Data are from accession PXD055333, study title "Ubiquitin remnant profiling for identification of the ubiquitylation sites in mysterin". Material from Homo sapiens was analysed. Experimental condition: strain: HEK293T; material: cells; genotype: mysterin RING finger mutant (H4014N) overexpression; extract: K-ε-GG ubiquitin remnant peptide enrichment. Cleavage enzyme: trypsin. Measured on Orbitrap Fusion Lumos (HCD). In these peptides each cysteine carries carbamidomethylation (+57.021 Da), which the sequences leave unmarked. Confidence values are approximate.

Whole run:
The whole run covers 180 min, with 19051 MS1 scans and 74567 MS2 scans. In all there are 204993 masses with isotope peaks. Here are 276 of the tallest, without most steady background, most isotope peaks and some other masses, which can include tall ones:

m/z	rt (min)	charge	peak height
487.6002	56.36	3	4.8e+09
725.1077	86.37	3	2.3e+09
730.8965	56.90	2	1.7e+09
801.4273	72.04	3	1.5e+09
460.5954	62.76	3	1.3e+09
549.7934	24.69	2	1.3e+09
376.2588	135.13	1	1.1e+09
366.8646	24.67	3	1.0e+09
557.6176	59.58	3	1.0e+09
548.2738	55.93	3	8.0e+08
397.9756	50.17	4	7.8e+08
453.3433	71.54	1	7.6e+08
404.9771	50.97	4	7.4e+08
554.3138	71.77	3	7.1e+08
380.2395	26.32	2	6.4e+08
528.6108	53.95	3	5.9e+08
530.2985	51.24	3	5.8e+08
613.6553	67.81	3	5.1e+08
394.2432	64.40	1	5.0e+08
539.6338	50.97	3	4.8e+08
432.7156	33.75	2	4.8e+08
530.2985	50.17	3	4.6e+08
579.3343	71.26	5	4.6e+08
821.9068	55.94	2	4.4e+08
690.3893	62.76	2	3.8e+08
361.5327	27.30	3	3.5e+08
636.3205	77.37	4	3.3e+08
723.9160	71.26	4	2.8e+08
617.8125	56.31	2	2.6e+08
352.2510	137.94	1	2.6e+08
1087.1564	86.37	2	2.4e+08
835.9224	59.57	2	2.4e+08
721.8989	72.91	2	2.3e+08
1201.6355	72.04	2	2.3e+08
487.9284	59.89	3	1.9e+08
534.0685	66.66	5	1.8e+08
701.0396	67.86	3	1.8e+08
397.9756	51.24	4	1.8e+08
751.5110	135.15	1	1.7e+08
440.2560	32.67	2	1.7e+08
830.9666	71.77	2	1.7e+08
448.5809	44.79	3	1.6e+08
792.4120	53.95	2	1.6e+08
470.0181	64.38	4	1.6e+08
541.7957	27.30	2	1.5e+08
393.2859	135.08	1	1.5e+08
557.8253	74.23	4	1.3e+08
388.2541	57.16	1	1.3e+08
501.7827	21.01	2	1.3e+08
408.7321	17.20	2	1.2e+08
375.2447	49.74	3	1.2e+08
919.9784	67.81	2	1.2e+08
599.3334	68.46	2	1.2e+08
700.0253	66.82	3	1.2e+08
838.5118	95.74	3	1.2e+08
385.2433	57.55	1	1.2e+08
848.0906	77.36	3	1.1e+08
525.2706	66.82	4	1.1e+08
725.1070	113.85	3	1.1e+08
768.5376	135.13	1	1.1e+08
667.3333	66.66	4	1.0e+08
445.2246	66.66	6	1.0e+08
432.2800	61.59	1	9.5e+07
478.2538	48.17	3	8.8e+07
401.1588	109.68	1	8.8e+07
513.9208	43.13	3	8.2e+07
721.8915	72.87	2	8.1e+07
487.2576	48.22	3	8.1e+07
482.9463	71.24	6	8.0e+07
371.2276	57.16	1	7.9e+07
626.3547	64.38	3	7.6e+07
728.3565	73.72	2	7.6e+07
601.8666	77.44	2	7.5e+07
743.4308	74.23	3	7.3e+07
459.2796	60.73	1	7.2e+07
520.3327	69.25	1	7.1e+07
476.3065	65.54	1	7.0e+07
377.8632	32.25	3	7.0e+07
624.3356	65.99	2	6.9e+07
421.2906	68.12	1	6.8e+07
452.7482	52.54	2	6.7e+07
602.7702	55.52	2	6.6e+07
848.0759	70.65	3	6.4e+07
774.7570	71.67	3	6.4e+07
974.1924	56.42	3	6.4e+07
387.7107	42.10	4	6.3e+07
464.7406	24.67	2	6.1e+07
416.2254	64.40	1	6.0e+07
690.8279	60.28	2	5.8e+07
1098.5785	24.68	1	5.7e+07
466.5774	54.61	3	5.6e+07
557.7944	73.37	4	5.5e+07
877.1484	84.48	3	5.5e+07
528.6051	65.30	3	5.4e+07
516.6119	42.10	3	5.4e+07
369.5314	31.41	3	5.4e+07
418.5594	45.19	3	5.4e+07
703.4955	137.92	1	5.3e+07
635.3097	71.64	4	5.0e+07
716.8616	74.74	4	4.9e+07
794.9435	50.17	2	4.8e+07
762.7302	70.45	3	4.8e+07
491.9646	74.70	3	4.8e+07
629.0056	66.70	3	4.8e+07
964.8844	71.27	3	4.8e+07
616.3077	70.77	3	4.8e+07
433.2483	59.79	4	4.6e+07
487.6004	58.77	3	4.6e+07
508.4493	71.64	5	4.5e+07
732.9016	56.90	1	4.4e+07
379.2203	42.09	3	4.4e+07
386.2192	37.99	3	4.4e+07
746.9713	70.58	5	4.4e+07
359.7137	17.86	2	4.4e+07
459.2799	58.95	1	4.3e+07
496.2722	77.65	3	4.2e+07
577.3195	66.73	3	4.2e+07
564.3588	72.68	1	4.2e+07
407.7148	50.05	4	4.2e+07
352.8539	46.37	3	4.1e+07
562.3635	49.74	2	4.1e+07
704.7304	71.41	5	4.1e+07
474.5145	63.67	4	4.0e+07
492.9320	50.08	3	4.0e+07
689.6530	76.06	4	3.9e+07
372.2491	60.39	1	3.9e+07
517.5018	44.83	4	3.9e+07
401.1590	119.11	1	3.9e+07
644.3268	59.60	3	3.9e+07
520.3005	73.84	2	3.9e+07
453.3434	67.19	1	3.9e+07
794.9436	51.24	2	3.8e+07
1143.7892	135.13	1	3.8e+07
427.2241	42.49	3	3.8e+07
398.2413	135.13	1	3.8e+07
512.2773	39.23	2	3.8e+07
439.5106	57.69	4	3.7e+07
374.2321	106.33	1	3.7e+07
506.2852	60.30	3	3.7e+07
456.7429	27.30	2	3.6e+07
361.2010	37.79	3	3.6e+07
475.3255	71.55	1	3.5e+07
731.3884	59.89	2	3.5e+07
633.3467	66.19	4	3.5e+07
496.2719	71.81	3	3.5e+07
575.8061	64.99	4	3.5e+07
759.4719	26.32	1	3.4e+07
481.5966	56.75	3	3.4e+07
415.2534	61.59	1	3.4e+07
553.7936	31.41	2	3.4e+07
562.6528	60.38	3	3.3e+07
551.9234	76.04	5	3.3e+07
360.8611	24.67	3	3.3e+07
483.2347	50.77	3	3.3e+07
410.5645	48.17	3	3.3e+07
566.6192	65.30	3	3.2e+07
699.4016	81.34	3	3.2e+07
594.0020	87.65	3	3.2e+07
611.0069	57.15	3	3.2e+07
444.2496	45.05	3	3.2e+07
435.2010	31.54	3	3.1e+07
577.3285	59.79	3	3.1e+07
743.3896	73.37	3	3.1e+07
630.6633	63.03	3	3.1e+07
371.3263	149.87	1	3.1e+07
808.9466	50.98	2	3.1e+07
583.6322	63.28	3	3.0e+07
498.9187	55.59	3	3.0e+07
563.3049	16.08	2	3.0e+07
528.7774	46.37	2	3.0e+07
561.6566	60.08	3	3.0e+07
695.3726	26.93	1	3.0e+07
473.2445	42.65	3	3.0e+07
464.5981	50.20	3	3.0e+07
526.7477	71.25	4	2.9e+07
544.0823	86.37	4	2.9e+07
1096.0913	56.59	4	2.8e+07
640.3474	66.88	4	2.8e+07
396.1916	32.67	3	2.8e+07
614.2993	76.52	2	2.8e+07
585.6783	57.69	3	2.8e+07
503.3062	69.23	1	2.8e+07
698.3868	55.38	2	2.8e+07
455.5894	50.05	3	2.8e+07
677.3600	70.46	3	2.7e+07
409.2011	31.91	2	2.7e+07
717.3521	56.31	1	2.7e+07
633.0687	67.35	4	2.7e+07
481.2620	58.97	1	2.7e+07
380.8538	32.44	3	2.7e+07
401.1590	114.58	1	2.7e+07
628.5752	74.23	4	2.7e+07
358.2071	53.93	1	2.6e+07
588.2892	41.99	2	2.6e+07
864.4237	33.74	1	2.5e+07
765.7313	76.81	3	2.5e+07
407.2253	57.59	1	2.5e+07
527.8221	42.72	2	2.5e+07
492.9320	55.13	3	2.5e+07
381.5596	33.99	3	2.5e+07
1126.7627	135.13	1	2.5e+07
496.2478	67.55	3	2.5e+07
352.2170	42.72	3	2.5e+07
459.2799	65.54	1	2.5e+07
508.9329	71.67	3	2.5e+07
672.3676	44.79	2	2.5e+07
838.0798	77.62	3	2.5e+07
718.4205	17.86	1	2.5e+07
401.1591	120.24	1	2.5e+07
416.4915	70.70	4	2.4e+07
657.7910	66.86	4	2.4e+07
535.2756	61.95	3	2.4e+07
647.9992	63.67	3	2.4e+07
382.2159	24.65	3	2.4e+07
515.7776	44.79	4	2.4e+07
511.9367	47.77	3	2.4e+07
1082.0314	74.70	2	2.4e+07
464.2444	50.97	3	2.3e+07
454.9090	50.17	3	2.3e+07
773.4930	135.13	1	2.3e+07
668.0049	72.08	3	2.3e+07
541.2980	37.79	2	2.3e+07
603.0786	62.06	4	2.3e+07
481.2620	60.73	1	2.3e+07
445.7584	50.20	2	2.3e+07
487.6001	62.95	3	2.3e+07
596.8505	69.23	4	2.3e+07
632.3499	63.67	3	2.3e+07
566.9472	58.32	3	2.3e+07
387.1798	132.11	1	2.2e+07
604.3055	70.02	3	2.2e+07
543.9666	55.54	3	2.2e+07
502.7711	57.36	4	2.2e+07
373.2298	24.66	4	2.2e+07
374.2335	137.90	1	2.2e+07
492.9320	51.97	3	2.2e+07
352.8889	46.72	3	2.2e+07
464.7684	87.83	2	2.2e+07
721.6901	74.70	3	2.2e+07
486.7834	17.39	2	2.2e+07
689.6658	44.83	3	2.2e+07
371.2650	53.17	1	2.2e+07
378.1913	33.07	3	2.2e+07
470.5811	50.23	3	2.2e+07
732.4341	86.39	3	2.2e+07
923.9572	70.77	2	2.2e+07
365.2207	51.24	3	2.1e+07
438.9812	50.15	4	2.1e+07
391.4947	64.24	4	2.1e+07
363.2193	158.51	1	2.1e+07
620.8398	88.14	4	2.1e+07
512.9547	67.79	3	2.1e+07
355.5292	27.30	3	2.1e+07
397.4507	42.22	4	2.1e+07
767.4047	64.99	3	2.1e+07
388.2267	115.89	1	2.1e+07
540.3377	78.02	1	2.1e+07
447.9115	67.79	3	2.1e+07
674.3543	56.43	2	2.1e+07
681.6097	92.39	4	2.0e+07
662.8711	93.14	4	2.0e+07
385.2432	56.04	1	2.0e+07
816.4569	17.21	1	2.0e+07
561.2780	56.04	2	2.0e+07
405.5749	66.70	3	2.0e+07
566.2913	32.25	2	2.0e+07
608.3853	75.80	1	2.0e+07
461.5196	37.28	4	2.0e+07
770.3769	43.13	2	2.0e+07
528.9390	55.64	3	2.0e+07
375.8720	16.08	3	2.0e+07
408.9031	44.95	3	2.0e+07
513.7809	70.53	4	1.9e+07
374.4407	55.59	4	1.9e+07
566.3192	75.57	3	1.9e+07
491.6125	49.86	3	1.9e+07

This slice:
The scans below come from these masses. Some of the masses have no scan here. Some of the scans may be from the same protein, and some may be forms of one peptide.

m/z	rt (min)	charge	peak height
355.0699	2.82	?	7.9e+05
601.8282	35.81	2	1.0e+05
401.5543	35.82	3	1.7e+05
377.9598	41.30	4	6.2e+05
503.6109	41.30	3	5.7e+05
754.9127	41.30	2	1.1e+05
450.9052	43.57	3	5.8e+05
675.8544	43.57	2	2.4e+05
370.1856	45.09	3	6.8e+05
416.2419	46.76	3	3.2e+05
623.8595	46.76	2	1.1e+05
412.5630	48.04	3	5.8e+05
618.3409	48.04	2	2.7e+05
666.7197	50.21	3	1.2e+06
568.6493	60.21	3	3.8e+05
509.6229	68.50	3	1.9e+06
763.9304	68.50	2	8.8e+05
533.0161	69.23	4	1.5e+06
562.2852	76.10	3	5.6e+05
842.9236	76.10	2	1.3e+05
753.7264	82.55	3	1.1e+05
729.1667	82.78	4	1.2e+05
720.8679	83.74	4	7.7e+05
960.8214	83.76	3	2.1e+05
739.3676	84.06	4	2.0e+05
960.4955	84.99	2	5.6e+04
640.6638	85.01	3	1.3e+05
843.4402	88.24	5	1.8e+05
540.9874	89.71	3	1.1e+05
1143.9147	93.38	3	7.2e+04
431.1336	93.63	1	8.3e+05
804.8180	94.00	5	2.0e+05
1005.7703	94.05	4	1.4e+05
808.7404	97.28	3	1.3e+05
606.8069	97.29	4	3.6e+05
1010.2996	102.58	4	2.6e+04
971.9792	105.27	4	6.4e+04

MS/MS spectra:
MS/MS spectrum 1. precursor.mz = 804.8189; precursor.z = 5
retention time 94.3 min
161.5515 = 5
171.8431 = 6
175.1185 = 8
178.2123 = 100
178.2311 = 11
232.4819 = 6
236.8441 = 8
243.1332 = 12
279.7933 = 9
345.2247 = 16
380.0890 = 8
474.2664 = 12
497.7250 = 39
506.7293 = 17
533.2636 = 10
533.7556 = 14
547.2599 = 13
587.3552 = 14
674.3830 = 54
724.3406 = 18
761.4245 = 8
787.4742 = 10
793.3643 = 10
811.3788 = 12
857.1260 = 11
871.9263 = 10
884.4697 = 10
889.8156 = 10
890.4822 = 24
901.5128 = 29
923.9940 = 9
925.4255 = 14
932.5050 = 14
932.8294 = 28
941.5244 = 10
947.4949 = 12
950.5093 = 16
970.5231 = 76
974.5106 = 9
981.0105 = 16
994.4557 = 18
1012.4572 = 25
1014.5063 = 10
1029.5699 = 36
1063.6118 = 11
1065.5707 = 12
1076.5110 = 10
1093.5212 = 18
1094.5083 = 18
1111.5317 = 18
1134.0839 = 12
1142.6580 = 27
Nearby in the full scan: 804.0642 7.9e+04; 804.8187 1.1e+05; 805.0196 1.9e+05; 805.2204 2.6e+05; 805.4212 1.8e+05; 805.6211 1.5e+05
Ion assignments: y1 (175.1185) | y3 (345.2247) | y4 (474.2664) | y5 (587.3552) | y6 (674.3830) | y7 (787.4742) | y8 (901.5128) | y9 (1029.5699) | y10 (1142.6580) | y18^2 (1065.5707) | y19^2 (1134.0839) | y23^3 (889.8156) | y24^3 (932.8294) | y25^3 (970.5231) | b6 (724.3406) | b7 (811.3788) | b8 (925.4255) | b9 (1012.4572) | b9^2 (506.7293) | b10 (1111.5317) | b7-H2O (793.3643) | b9-H2O (994.4557) | b9-H2O^2 (497.7250) | b10-H2O (1093.5212) | b10-NH3 (1094.5083) | b10-H2O^2 (547.2599) | internal IE (243.1332)
Candidate: VQHMDLSNSVIEVSTLHGILSQCSK(+114.04)LQNLSLEGLR
Match probability: 0.99

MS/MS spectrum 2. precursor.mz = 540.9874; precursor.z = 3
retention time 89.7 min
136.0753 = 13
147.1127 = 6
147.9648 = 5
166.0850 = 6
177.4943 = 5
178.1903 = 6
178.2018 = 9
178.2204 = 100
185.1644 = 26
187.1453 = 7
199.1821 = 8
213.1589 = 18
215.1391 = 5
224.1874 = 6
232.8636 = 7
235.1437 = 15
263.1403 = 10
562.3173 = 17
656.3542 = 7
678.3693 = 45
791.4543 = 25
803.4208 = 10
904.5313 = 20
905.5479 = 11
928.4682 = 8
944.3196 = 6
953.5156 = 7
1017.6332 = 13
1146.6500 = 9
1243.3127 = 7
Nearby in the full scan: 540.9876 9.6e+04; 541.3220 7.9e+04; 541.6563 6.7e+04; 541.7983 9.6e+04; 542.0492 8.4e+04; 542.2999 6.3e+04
Ion assignments: y5 (678.3693) | y6 (791.4543) | y7 (904.5313) | y8 (1017.6332) | y9 (1146.6500) | b2 (213.1589) | a2 (185.1644) | immonium Y (136.0753)
Candidate: VLVYELLLGK(+114.04)GFR
Match probability: 0.99

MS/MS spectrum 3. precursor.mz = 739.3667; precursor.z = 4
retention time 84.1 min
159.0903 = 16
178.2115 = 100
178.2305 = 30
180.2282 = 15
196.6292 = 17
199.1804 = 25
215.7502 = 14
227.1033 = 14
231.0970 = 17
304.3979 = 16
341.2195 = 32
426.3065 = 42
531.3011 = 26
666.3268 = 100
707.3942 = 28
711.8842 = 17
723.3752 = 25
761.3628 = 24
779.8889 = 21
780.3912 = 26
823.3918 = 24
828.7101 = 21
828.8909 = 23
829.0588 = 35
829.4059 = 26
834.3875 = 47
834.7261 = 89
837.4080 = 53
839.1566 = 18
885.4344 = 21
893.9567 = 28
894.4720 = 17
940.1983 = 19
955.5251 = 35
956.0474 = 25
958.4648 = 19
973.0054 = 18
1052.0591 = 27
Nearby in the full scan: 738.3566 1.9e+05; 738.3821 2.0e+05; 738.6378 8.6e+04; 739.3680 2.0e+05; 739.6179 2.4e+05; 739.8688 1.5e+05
Ion assignments: y3 (531.3011) | y10^2 (666.3268) | y12^2 (779.8889) | y13^2 (837.4080) | y14^2 (893.9567) | y15^2 (958.4648) | y20^3 (834.3875) | b4 (341.2195) | y13-NH3^2 (828.8909) | y14-NH3^2 (885.4344) | y12^2 iso1 (780.3912) | y20^3 iso1 (834.7261)
Candidate: GLLGLPEEETELDNLTEFNTAHNK(+114.04)R
Match probability: 0.90

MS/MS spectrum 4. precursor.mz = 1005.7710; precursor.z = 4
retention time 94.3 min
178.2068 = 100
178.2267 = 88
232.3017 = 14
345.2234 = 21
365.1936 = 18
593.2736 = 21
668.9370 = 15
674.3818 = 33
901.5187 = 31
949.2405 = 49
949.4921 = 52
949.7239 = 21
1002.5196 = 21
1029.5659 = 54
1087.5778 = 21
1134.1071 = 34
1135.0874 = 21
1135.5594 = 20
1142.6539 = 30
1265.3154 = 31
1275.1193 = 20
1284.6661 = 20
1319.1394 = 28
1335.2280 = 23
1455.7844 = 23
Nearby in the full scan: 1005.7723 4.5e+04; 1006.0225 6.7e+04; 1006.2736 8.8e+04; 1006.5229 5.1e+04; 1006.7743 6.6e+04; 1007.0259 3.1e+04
The same neutral mass as scan 1, at another charge and at about the same time. The peaks in common include that scan's y3, y6, y8, y9, y10 and y19^2.
Ion assignments: y3 (345.2234) | y6 (674.3818) | y8 (901.5187) | y9 (1029.5659) | y10 (1142.6539) | y19^2 (1134.1071) | y22^2 (1284.6661) | b3 (365.1936) | b20^2 (1087.5778) | b23^2 (1275.1193)
Candidate: VQHMDLSNSVIEVSTLHGILSQCSK(+114.04)LQNLSLEGLR
Match probability: 0.90

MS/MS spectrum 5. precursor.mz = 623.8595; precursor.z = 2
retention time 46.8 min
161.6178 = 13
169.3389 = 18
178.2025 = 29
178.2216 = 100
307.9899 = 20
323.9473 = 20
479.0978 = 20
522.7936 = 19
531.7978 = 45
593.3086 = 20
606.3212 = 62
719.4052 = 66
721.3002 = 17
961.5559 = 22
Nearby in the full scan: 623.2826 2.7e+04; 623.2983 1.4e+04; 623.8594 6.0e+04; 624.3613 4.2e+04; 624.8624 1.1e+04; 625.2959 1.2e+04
Ion assignments: y6 (606.3212) | y7 (719.4052) | y8 (961.5559) | y9^2 (531.7978) | y9-H2O^2 (522.7936)
Candidate: LATK(+114.04)LSSSLGR
Match probability: 0.90

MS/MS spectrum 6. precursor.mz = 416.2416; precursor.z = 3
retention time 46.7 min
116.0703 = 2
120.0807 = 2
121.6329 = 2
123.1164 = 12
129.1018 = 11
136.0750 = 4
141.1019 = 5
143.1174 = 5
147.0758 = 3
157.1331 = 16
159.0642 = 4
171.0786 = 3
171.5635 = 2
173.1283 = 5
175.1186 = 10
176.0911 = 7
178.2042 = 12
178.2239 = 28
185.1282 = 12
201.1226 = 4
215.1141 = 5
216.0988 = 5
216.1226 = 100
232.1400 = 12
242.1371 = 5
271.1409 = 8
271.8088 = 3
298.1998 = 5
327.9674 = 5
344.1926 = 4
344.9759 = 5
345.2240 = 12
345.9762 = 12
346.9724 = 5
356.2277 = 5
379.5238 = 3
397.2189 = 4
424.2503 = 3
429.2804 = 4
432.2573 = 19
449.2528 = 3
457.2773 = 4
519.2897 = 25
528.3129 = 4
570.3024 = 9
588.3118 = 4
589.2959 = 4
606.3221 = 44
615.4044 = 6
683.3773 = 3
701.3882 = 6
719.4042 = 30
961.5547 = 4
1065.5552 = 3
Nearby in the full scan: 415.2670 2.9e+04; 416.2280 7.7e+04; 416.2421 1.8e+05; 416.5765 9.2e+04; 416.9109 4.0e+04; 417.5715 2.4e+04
Ion assignments: y1 (175.1186) | y2 (232.1400) | y3 (345.2240) | y4 (432.2573) | y5 (519.2897) | y6 (606.3221) | y7 (719.4042) | b2 (185.1282) | b4 (528.3129) | y2-NH3 (215.1141) | y6-H2O (588.3118) | y6-NH3 (589.2959) | y7-H2O (701.3882) | a2 (157.1331) | internal TK(+114.04)L (457.2773)
Candidate: LATK(+114.04)LSSSLGR
Match probability: 0.99

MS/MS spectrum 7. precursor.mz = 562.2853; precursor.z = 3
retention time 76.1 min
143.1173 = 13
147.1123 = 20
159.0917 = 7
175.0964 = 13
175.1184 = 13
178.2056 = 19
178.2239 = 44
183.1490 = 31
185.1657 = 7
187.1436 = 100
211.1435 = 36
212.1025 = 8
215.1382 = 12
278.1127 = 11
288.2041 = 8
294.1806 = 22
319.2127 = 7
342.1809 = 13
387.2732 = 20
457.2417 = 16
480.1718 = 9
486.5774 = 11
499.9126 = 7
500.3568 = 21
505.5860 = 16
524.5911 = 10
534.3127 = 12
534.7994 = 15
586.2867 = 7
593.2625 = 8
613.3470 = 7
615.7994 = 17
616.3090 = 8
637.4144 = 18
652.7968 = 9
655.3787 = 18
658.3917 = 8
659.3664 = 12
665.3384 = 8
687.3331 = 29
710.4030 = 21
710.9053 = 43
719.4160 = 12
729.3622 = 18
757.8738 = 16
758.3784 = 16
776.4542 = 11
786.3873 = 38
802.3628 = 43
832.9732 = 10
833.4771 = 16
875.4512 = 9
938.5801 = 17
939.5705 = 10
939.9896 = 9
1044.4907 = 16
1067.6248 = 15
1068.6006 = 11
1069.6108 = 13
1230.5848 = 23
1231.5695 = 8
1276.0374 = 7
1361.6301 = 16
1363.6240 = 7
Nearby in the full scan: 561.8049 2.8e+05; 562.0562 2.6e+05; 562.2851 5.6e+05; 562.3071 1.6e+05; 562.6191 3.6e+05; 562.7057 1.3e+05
Ion assignments: y1 (147.1123) | y2 (294.1806) | y3 (457.2417) | y4 (586.2867) | y5 (687.3331) | y6 (802.3628) | y7 (1044.4907) | y8 (1230.5848) | y8^2 (615.7994) | y9 (1361.6301) | y11^2 (786.3873) | y11^3 (524.5911) | b2 (211.1435) | a2 (183.1490) | immonium W (159.0917)
Candidate: IPLMWK(+114.04)DTEYFK
Match probability: 0.99

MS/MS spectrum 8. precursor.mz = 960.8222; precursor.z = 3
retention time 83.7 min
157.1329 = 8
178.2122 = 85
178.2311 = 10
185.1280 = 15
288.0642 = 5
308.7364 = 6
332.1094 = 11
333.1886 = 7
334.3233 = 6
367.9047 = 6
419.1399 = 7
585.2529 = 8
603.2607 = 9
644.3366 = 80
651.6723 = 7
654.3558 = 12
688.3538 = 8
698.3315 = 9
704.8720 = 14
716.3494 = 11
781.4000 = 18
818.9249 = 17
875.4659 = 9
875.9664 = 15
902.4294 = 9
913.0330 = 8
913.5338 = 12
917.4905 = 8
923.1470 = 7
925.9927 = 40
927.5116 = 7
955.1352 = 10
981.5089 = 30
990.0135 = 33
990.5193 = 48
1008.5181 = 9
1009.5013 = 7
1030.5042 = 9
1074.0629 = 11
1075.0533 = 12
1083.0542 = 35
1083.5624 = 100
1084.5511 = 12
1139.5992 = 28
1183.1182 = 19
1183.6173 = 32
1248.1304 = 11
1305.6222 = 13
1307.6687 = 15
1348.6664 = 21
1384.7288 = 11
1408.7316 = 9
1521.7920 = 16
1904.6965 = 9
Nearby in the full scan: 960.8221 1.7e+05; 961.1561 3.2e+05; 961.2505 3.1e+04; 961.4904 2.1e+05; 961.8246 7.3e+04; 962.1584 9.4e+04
Ion assignments: y3 (333.1886) | y6 (644.3366) | y7 (781.4000) | y9 (1008.5181) | y11 (1307.6687) | y11^2 (654.3558) | y12 (1408.7316) | y12^2 (704.8720) | y13 (1521.7920) | y14^2 (818.9249) | y15^2 (875.4659) | y16^2 (925.9927) | y17^2 (990.0135) | y18^2 (1083.0542) | y19^2 (1139.5992) | y20^2 (1183.1182) | y23^2 (1348.6664) | b2 (185.1280) | b6 (603.2607) | b7 (716.3494) | b8 (902.4294) | b9 (1030.5042) | y9-H2O (990.5193) | y16-NH3^2 (917.4905) | y17-NH3^2 (981.5089) | y18-H2O^2 (1074.0629) | b6-H2O (585.2529) | b7-H2O (698.3315) | a2 (157.1329) | a7 (688.3538) | precursor-NH3^3 (955.1352) | internal SDE (332.1094) | internal SDES (419.1399) | y15^2 iso1 (875.9664) | y20^2 iso1 (1183.6173)
Candidate: LASDESLWQTLDLTGK(+114.04)NLHPDVTGR
Match probability: 0.99

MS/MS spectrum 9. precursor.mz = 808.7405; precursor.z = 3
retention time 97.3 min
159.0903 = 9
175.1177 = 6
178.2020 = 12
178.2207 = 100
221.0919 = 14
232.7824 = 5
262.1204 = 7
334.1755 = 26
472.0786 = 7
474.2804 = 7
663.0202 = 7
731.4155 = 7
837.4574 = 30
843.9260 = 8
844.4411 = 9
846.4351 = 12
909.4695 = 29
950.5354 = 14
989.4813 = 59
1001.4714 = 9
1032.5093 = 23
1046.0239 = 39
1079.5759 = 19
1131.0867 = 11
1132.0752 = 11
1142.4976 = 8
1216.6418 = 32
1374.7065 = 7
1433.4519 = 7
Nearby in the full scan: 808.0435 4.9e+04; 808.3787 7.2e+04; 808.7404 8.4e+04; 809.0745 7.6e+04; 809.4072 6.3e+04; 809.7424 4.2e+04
Ion assignments: y1 (175.1177) | y3 (474.2804) | y6 (837.4574) | y7 (950.5354) | y8 (1079.5759) | y9 (1216.6418) | y14^2 (909.4695) | y15^2 (989.4813) | y16^2 (1046.0239) | y18^2 (1131.0867) | b2 (221.0919) | b3 (334.1755)
Candidate: YGIICMEDLIHEIYTVGK(+114.04)R
Match probability: 0.99

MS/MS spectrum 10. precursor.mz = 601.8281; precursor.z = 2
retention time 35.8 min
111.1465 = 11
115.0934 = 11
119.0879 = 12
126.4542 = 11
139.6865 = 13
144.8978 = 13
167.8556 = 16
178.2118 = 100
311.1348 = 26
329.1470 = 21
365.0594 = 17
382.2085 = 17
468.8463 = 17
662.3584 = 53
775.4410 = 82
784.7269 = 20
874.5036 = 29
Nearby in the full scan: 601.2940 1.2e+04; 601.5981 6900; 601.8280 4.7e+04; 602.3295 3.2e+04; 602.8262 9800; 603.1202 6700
Ion assignments: y5 (662.3584) | y6 (775.4410) | y7 (874.5036) | b3 (329.1470) | b3-H2O (311.1348)
Candidate: EAQVLGK(+114.04)TSR
Match probability: 0.90

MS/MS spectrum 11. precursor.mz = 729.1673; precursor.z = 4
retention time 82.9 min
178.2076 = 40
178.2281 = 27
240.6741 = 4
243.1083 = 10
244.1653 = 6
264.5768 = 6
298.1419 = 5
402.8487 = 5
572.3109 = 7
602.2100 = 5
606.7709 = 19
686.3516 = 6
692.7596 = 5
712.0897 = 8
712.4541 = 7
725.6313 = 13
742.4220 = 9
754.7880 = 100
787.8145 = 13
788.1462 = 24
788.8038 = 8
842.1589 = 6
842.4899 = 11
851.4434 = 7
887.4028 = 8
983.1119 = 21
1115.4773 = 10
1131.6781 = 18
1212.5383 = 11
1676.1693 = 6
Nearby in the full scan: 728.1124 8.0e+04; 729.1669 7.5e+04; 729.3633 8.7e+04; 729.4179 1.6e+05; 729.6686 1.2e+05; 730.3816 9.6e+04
Ion assignments: y2 (244.1653) | y18^2 (983.1119) | y21^2 (1131.6781) | y21^3 (754.7880) | y22^3 (787.8145) | y23^3 (842.1589) | b3 (243.1083) | internal PAE (298.1419) | y22^3 iso1 (788.1462) | y23^3 iso1 (842.4899)
Candidate: AGNFYVPAEPKLAFVIRIRGINGVSPK
Match probability: 0.60

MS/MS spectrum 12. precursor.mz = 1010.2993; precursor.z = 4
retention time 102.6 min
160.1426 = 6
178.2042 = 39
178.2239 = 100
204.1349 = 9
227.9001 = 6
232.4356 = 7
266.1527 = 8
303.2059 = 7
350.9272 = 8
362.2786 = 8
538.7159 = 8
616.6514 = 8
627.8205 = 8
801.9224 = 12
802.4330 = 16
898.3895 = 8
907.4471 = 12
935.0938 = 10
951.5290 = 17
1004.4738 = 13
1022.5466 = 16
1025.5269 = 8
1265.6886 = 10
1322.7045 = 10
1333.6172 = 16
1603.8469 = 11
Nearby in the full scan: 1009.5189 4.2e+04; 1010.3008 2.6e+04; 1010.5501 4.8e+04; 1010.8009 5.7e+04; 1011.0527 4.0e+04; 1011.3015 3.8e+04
Ion assignments: y2 (204.1349) | y3 (303.2059) | y9 (951.5290) | y10 (1022.5466) | y15^2 (801.9224) | b10 (907.4471) | b11 (1004.4738) | b26-NH3^2 (1322.7045) | internal PPA (266.1527)
Candidate: MASPPAPSPAPPAISPIIK(+114.04)NAISLPQLNQAAYDSLVVGK
Match probability: 0.60

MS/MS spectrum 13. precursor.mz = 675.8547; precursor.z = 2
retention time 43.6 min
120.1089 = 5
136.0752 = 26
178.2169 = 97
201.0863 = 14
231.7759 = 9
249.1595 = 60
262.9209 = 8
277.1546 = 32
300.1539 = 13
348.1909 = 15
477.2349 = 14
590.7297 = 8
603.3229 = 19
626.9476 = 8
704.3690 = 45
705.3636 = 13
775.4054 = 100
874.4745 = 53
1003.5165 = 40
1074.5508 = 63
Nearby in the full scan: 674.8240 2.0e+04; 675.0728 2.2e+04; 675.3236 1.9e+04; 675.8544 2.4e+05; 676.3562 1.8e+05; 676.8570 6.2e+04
Ion assignments: y4 (603.3229) | y5 (704.3690) | y6 (775.4054) | y7 (874.4745) | y8 (1003.5165) | y9 (1074.5508) | b2 (277.1546) | b3 (348.1909) | b4 (477.2349) | a2 (249.1595) | internal AE (201.0863) | internal AEV (300.1539) | immonium Y (136.0752)
Candidate: YLAEVATGEK(+114.04)R
Match probability: 0.99

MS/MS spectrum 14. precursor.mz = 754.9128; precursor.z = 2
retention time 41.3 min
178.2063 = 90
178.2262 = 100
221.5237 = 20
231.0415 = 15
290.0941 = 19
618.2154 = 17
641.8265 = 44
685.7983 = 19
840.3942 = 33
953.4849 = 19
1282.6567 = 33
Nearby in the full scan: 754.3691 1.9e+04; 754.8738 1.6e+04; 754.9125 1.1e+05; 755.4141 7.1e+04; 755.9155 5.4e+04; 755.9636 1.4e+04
Ion assignments: y7 (840.3942) | y8 (953.4849) | y10 (1282.6567) | y10^2 (641.8265)
Candidate: IISK(+114.04)IENHEGVR
Match probability: 0.90

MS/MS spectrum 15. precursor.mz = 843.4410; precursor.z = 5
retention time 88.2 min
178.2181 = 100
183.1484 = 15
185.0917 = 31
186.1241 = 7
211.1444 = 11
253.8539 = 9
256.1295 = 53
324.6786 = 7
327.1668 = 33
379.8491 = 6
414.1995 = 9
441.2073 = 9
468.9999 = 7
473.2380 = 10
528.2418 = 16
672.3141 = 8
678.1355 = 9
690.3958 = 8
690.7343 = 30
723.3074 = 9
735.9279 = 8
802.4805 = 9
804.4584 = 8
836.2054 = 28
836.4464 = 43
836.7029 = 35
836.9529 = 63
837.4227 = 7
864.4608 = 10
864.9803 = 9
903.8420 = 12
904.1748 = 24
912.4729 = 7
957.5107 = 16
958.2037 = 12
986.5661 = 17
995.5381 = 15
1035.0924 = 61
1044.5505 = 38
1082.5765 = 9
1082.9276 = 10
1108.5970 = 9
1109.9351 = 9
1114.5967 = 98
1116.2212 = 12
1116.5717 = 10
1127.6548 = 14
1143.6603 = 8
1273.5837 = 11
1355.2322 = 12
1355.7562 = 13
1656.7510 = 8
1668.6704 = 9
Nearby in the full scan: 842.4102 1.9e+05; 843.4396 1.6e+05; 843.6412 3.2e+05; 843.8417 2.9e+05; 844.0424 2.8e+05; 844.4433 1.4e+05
Ion assignments: y9 (1143.6603) | y12^2 (735.9279) | y13^2 (804.4584) | y17^2 (986.5661) | y18^2 (1035.0924) | y18^3 (690.3958) | y20^2 (1127.6548) | y24^3 (903.8420) | y26^3 (995.5381) | y27^3 (1044.5505) | y29^3 (1114.5967) | b2 (185.0917) | b3 (256.1295) | b4 (327.1668) | b5 (441.2073) | b6 (528.2418) | internal LP-CO (183.1484) | internal GK (186.1241) | internal LP (211.1444) | internal PLFD (473.2380) | y24^3 iso1 (904.1748)
Candidate: (+42.01)-AAAANSGSSLPLFDCPTWAGKPPPGLHLDVVK(+114.04)GDKLIEK
Match probability: 0.65
Lower-ranked matches: (+42.01)-AAAANSGSSLPLFDCPTWAGKPPPGLHLDVVKGDK(+114.04)LIEK (0.20)
Localization is not certain.

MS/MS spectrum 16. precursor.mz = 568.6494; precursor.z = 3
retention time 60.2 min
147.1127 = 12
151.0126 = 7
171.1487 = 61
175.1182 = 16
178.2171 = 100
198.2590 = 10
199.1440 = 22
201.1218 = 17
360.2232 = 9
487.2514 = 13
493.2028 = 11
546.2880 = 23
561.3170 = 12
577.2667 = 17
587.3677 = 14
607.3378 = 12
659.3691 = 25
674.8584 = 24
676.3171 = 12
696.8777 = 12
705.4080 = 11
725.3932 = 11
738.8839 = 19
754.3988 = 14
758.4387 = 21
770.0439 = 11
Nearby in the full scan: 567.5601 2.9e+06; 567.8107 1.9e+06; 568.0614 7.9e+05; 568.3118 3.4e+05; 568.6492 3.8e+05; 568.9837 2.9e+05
Ion assignments: y1 (147.1127) | y3 (360.2232) | y5 (546.2880) | y6 (659.3691) | y7 (758.4387) | b2 (199.1440) | a2 (171.1487)
Candidate: VVFEQTK(+114.04)VIADNVK
Match probability: 0.90

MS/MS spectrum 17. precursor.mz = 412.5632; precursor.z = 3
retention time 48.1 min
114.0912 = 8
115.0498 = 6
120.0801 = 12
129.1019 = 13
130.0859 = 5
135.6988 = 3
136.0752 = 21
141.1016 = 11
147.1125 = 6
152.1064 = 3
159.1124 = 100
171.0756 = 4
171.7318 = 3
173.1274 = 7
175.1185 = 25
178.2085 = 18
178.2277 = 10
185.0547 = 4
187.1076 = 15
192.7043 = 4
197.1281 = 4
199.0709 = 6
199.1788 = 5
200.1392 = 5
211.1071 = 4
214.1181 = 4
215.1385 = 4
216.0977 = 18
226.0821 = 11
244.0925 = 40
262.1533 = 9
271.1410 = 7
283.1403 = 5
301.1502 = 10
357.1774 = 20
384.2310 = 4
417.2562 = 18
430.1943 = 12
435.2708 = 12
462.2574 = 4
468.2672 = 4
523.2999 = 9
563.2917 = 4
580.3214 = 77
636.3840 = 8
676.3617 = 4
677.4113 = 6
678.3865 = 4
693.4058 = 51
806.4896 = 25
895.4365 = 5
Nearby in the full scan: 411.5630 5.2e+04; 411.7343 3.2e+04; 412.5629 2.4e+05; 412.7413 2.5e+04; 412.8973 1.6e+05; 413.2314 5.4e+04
Ion assignments: y1 (175.1185) | y2 (417.2562) | y3 (580.3214) | y4 (693.4058) | y5 (806.4896) | y6^2 (468.2672) | b2 (187.1076) | b3 (301.1502) | b4 (430.1943) | y3-NH3 (563.2917) | b3-H2O (283.1403) | a2 (159.1124) | internal VN (214.1181) | internal NE-CO (216.0977) | internal NE-H2O (226.0821) | internal NE (244.0925) | internal NEL (357.1774) | immonium Y (136.0752)
Candidate: SVNELIYK(+114.04)R
Match probability: 0.99

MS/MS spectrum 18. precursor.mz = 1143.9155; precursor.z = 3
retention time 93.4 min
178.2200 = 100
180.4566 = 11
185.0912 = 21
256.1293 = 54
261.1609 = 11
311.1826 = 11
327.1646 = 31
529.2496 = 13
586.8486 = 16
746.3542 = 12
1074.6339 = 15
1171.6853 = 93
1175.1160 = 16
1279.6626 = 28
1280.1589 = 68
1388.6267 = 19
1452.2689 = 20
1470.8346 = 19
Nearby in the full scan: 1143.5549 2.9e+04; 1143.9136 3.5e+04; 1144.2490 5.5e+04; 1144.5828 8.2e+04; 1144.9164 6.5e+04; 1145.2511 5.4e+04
Ion assignments: y10 (1074.6339) | y11 (1171.6853) | y13 (1470.8346) | y22^2 (1279.6626) | b2 (185.0912) | b3 (256.1293) | b4 (327.1646) | internal LF (261.1609) | y22^2 iso1 (1280.1589)
Candidate: (+42.01)-AAAANSGSSLPLFDCPTWAGK(+114.04)PPPGLHLDVVK
Match probability: 0.60

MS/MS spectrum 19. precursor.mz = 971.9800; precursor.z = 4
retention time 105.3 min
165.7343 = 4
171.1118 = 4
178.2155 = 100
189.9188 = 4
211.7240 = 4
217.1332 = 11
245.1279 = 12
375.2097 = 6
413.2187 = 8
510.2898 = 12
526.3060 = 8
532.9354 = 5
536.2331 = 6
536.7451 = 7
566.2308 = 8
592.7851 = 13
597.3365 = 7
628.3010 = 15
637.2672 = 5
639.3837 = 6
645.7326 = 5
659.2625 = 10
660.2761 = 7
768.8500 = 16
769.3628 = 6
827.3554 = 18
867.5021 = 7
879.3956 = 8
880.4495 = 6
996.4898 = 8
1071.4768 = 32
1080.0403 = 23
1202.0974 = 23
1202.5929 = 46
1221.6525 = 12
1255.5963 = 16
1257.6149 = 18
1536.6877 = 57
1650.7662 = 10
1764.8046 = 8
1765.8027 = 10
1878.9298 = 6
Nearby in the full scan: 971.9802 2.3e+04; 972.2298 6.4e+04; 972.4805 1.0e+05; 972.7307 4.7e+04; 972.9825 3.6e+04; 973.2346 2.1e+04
Ion assignments: y5 (566.2308) | y6 (637.2672) | y14 (1536.6877) | y14^2 (768.8500) | y16 (1764.8046) | y20^2 (1080.0403) | y22^2 (1202.0974) | b8 (659.2625) | b10 (827.3554) | b12 (1071.4768) | b14 (1255.5963) | y2-NH3 (245.1279) | y23-NH3^2 (1257.6149) | internal AV (171.1118) | internal PAPF (413.2187) | internal PALLD (510.2898) | internal PAPFI (526.3060) | internal PAPFIA (597.3365) | internal PFPALL (639.3837) | y22^2 iso1 (1202.5929) | y16 iso1 (1765.8027)
Candidate: TGGAEDGAPAPFIAVQPFPALLDLPMGSDAVK(+114.04)ASCGSR
Match probability: 0.90

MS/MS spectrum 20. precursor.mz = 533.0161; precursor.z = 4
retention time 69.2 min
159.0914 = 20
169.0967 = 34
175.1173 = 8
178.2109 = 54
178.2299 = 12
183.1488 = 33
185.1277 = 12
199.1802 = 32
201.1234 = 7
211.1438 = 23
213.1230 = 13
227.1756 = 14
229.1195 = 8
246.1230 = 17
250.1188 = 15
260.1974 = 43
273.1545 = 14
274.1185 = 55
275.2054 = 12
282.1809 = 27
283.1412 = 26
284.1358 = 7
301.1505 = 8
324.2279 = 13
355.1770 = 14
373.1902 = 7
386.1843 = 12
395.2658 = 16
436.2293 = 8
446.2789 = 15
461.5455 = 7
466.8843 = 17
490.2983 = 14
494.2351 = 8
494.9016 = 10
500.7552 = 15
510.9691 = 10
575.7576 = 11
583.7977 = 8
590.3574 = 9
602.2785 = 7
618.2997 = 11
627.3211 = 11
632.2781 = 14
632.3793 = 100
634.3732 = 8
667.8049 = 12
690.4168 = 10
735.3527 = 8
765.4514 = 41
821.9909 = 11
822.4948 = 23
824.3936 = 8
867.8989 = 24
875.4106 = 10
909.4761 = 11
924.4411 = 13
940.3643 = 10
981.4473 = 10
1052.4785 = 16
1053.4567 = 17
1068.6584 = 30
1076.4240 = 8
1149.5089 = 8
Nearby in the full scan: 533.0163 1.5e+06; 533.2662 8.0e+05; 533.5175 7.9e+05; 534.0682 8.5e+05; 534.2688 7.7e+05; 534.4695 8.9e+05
Ion assignments: no assignments
Candidate: unknown

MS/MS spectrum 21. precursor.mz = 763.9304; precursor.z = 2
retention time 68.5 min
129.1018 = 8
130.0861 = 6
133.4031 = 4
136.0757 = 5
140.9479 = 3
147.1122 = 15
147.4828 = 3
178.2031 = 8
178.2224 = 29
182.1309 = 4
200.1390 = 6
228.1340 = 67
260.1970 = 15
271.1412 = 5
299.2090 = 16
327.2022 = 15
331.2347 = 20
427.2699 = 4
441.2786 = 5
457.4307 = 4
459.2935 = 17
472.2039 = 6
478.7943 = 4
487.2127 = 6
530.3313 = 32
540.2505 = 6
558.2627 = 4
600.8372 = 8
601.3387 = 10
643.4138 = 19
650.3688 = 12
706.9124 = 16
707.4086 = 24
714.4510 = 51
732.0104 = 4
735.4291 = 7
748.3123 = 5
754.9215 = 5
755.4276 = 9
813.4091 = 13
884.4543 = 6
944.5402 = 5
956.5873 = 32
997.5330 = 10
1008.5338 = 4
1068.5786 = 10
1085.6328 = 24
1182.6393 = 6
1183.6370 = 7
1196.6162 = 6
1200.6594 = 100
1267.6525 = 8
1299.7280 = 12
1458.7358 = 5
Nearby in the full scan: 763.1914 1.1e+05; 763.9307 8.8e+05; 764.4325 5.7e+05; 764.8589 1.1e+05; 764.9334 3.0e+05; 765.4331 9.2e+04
Ion assignments: y1 (147.1122) | y2 (260.1970) | y3 (331.2347) | y4 (459.2935) | y5 (530.3313) | y6 (643.4138) | y7 (714.4510) | y8 (956.5873) | y8^2 (478.7943) | y9 (1085.6328) | y10 (1200.6594) | y10^2 (600.8372) | y11 (1299.7280) | y11^2 (650.3688) | y12^2 (706.9124) | y13^2 (735.4291) | b3 (228.1340) | b4 (327.2022) | b7 (813.4091) | b8 (884.4543) | b9 (997.5330) | b10 (1068.5786) | b11 (1196.6162) | b12 (1267.6525) | y1-H2O (129.1018) | y1-NH3 (130.0861) | y10-H2O (1182.6393) | y10-NH3 (1183.6370) | a3 (200.1390) | a4 (299.2090) | precursor-H2O^2 (754.9215) | precursor-NH3^2 (755.4276) | internal AQA (271.1412) | internal K(+114.04)AL (427.2699) | internal DEK(+114.04) (487.2127) | y10^2 iso1 (601.3387) | y12^2 iso1 (707.4086)
Candidate: GGLVDEK(+114.04)ALAQALK
Match probability: 0.99

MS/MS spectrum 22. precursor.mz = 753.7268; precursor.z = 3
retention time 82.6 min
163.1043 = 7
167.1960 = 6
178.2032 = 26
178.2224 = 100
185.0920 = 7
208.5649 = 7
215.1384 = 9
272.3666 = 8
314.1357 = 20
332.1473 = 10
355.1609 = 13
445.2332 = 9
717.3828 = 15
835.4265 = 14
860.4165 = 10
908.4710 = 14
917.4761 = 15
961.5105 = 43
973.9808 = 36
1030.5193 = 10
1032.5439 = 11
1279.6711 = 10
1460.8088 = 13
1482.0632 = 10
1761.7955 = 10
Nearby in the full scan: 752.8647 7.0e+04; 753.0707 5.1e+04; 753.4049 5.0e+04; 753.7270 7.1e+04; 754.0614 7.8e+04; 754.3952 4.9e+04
Ion assignments: y6 (717.3828) | y8 (961.5105) | y9 (1032.5439) | y13 (1460.8088) | b3 (332.1473) | b4 (445.2332) | b2-H2O (185.0920) | b3-H2O (314.1357) | internal PAAD (355.1609)
Candidate: TTELPAADPFALAPFPSK(+114.04)SGK
Match probability: 0.85

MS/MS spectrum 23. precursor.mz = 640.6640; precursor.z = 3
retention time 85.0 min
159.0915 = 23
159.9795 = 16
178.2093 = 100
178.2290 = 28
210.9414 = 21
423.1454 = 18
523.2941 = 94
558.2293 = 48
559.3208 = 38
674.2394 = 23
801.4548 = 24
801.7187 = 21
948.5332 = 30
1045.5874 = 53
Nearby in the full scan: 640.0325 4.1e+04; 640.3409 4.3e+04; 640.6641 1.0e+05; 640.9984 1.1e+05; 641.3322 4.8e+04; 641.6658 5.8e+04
Ion assignments: y5 (559.3208) | y6 (801.4548) | y7 (948.5332) | y8 (1045.5874) | y8^2 (523.2941) | b5-H2O (558.2293) | immonium W (159.0915)
Candidate: EANNFLWPFK(+114.04)LSSPR
Match probability: 0.90

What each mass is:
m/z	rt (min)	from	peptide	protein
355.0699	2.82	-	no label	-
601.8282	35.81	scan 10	EAQVLGK(+114.04)TSR	RTKN
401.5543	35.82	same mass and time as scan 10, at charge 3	EAQVLGK(+114.04)TSR	RTKN
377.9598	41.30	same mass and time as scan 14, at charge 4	IISK(+114.04)IENHEGVR	PKM
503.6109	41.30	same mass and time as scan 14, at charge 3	IISK(+114.04)IENHEGVR	PKM
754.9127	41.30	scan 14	IISK(+114.04)IENHEGVR	PKM
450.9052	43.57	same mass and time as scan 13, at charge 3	YLAEVATGEK(+114.04)R	YWHAG
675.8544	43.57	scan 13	YLAEVATGEK(+114.04)R	YWHAG
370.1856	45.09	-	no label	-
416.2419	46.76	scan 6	LATK(+114.04)LSSSLGR	RTKN
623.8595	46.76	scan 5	LATK(+114.04)LSSSLGR	RTKN
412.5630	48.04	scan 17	SVNELIYK(+114.04)R	RPL7
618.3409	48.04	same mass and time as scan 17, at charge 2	SVNELIYK(+114.04)R	RPL7
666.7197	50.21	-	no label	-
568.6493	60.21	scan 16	VVFEQTK(+114.04)VIADNVK	TPI1
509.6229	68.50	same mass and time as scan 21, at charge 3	GGLVDEK(+114.04)ALAQALK	CTBP1 (or a close relative)
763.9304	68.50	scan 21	GGLVDEK(+114.04)ALAQALK	CTBP1 (or a close relative)
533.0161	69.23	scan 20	no label	-
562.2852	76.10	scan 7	IPLMWK(+114.04)DTEYFK	RTKN
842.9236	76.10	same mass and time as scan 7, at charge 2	IPLMWK(+114.04)DTEYFK	RTKN
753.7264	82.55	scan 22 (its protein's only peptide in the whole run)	TTELPAADPFALAPFPSK(+114.04)SGK	Uncharacterized protein FLJ45252 (Q6ZSR9) (rests on one peptide)
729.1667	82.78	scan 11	AGNFYVPAEPKLAFVIRIRGINGVSPK (uncertain)	RPL7, if the peptide is right
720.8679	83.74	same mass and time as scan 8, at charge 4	LASDESLWQTLDLTGK(+114.04)NLHPDVTGR	SKP2
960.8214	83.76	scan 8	LASDESLWQTLDLTGK(+114.04)NLHPDVTGR	SKP2
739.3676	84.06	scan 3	GLLGLPEEETELDNLTEFNTAHNK(+114.04)R	PPP1R8
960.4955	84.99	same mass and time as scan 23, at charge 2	EANNFLWPFK(+114.04)LSSPR	RPL7
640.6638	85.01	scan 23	EANNFLWPFK(+114.04)LSSPR	RPL7
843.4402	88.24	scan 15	(+42.01)-AAAANSGSSLPLFDCPTWAGKPPPGLHLDVVK(+114.04)GDKLIEK (site uncertain)	PPP1R8
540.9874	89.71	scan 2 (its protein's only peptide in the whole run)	VLVYELLLGK(+114.04)GFR	NSUN5 (rests on one peptide)
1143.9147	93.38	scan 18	(+42.01)-AAAANSGSSLPLFDCPTWAGK(+114.04)PPPGLHLDVVK (uncertain)	PPP1R8, if the peptide is right
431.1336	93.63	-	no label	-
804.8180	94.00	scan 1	VQHMDLSNSVIEVSTLHGILSQCSK(+114.04)LQNLSLEGLR	SKP2
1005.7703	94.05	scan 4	VQHMDLSNSVIEVSTLHGILSQCSK(+114.04)LQNLSLEGLR	SKP2
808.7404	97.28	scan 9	YGIICMEDLIHEIYTVGK(+114.04)R	RPL7
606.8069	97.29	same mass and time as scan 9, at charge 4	YGIICMEDLIHEIYTVGK(+114.04)R	RPL7
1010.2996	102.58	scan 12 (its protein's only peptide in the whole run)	MASPPAPSPAPPAISPIIK(+114.04)NAISLPQLNQAAYDSLVVGK (uncertain)	CDC42EP1, if the peptide is right (rests on one peptide)
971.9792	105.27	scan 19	TGGAEDGAPAPFIAVQPFPALLDLPMGSDAVK(+114.04)ASCGSR	RCCD1

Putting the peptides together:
- Scans 1, 4 and 8: 2 peptides of S-phase kinase-associated protein 2 (SKP2, Q13309). These scans cover residues 130-154 and 183-217 of its 424 residues.
- Scans 3 and 15: 2 peptides of Nuclear inhibitor of protein phosphatase 1 (PPP1R8, Q12972). These scans cover residues 2-40 and 152-176 of its 351 residues. Scan 18 may belong here too.
- Scans 5, 6, 7 and 10: 3 peptides of Rhotekin (RTKN, Q9BST9). These scans cover residues 94-103, 128-139 and 213-223 of its 563 residues.
- Scans 9, 17 and 23: 3 peptides of Large ribosomal subunit protein uL30 (RPL7, P18124). These scans cover residues 149-157, 182-200 and 203-217 of its 248 residues. Scan 11 may belong here too.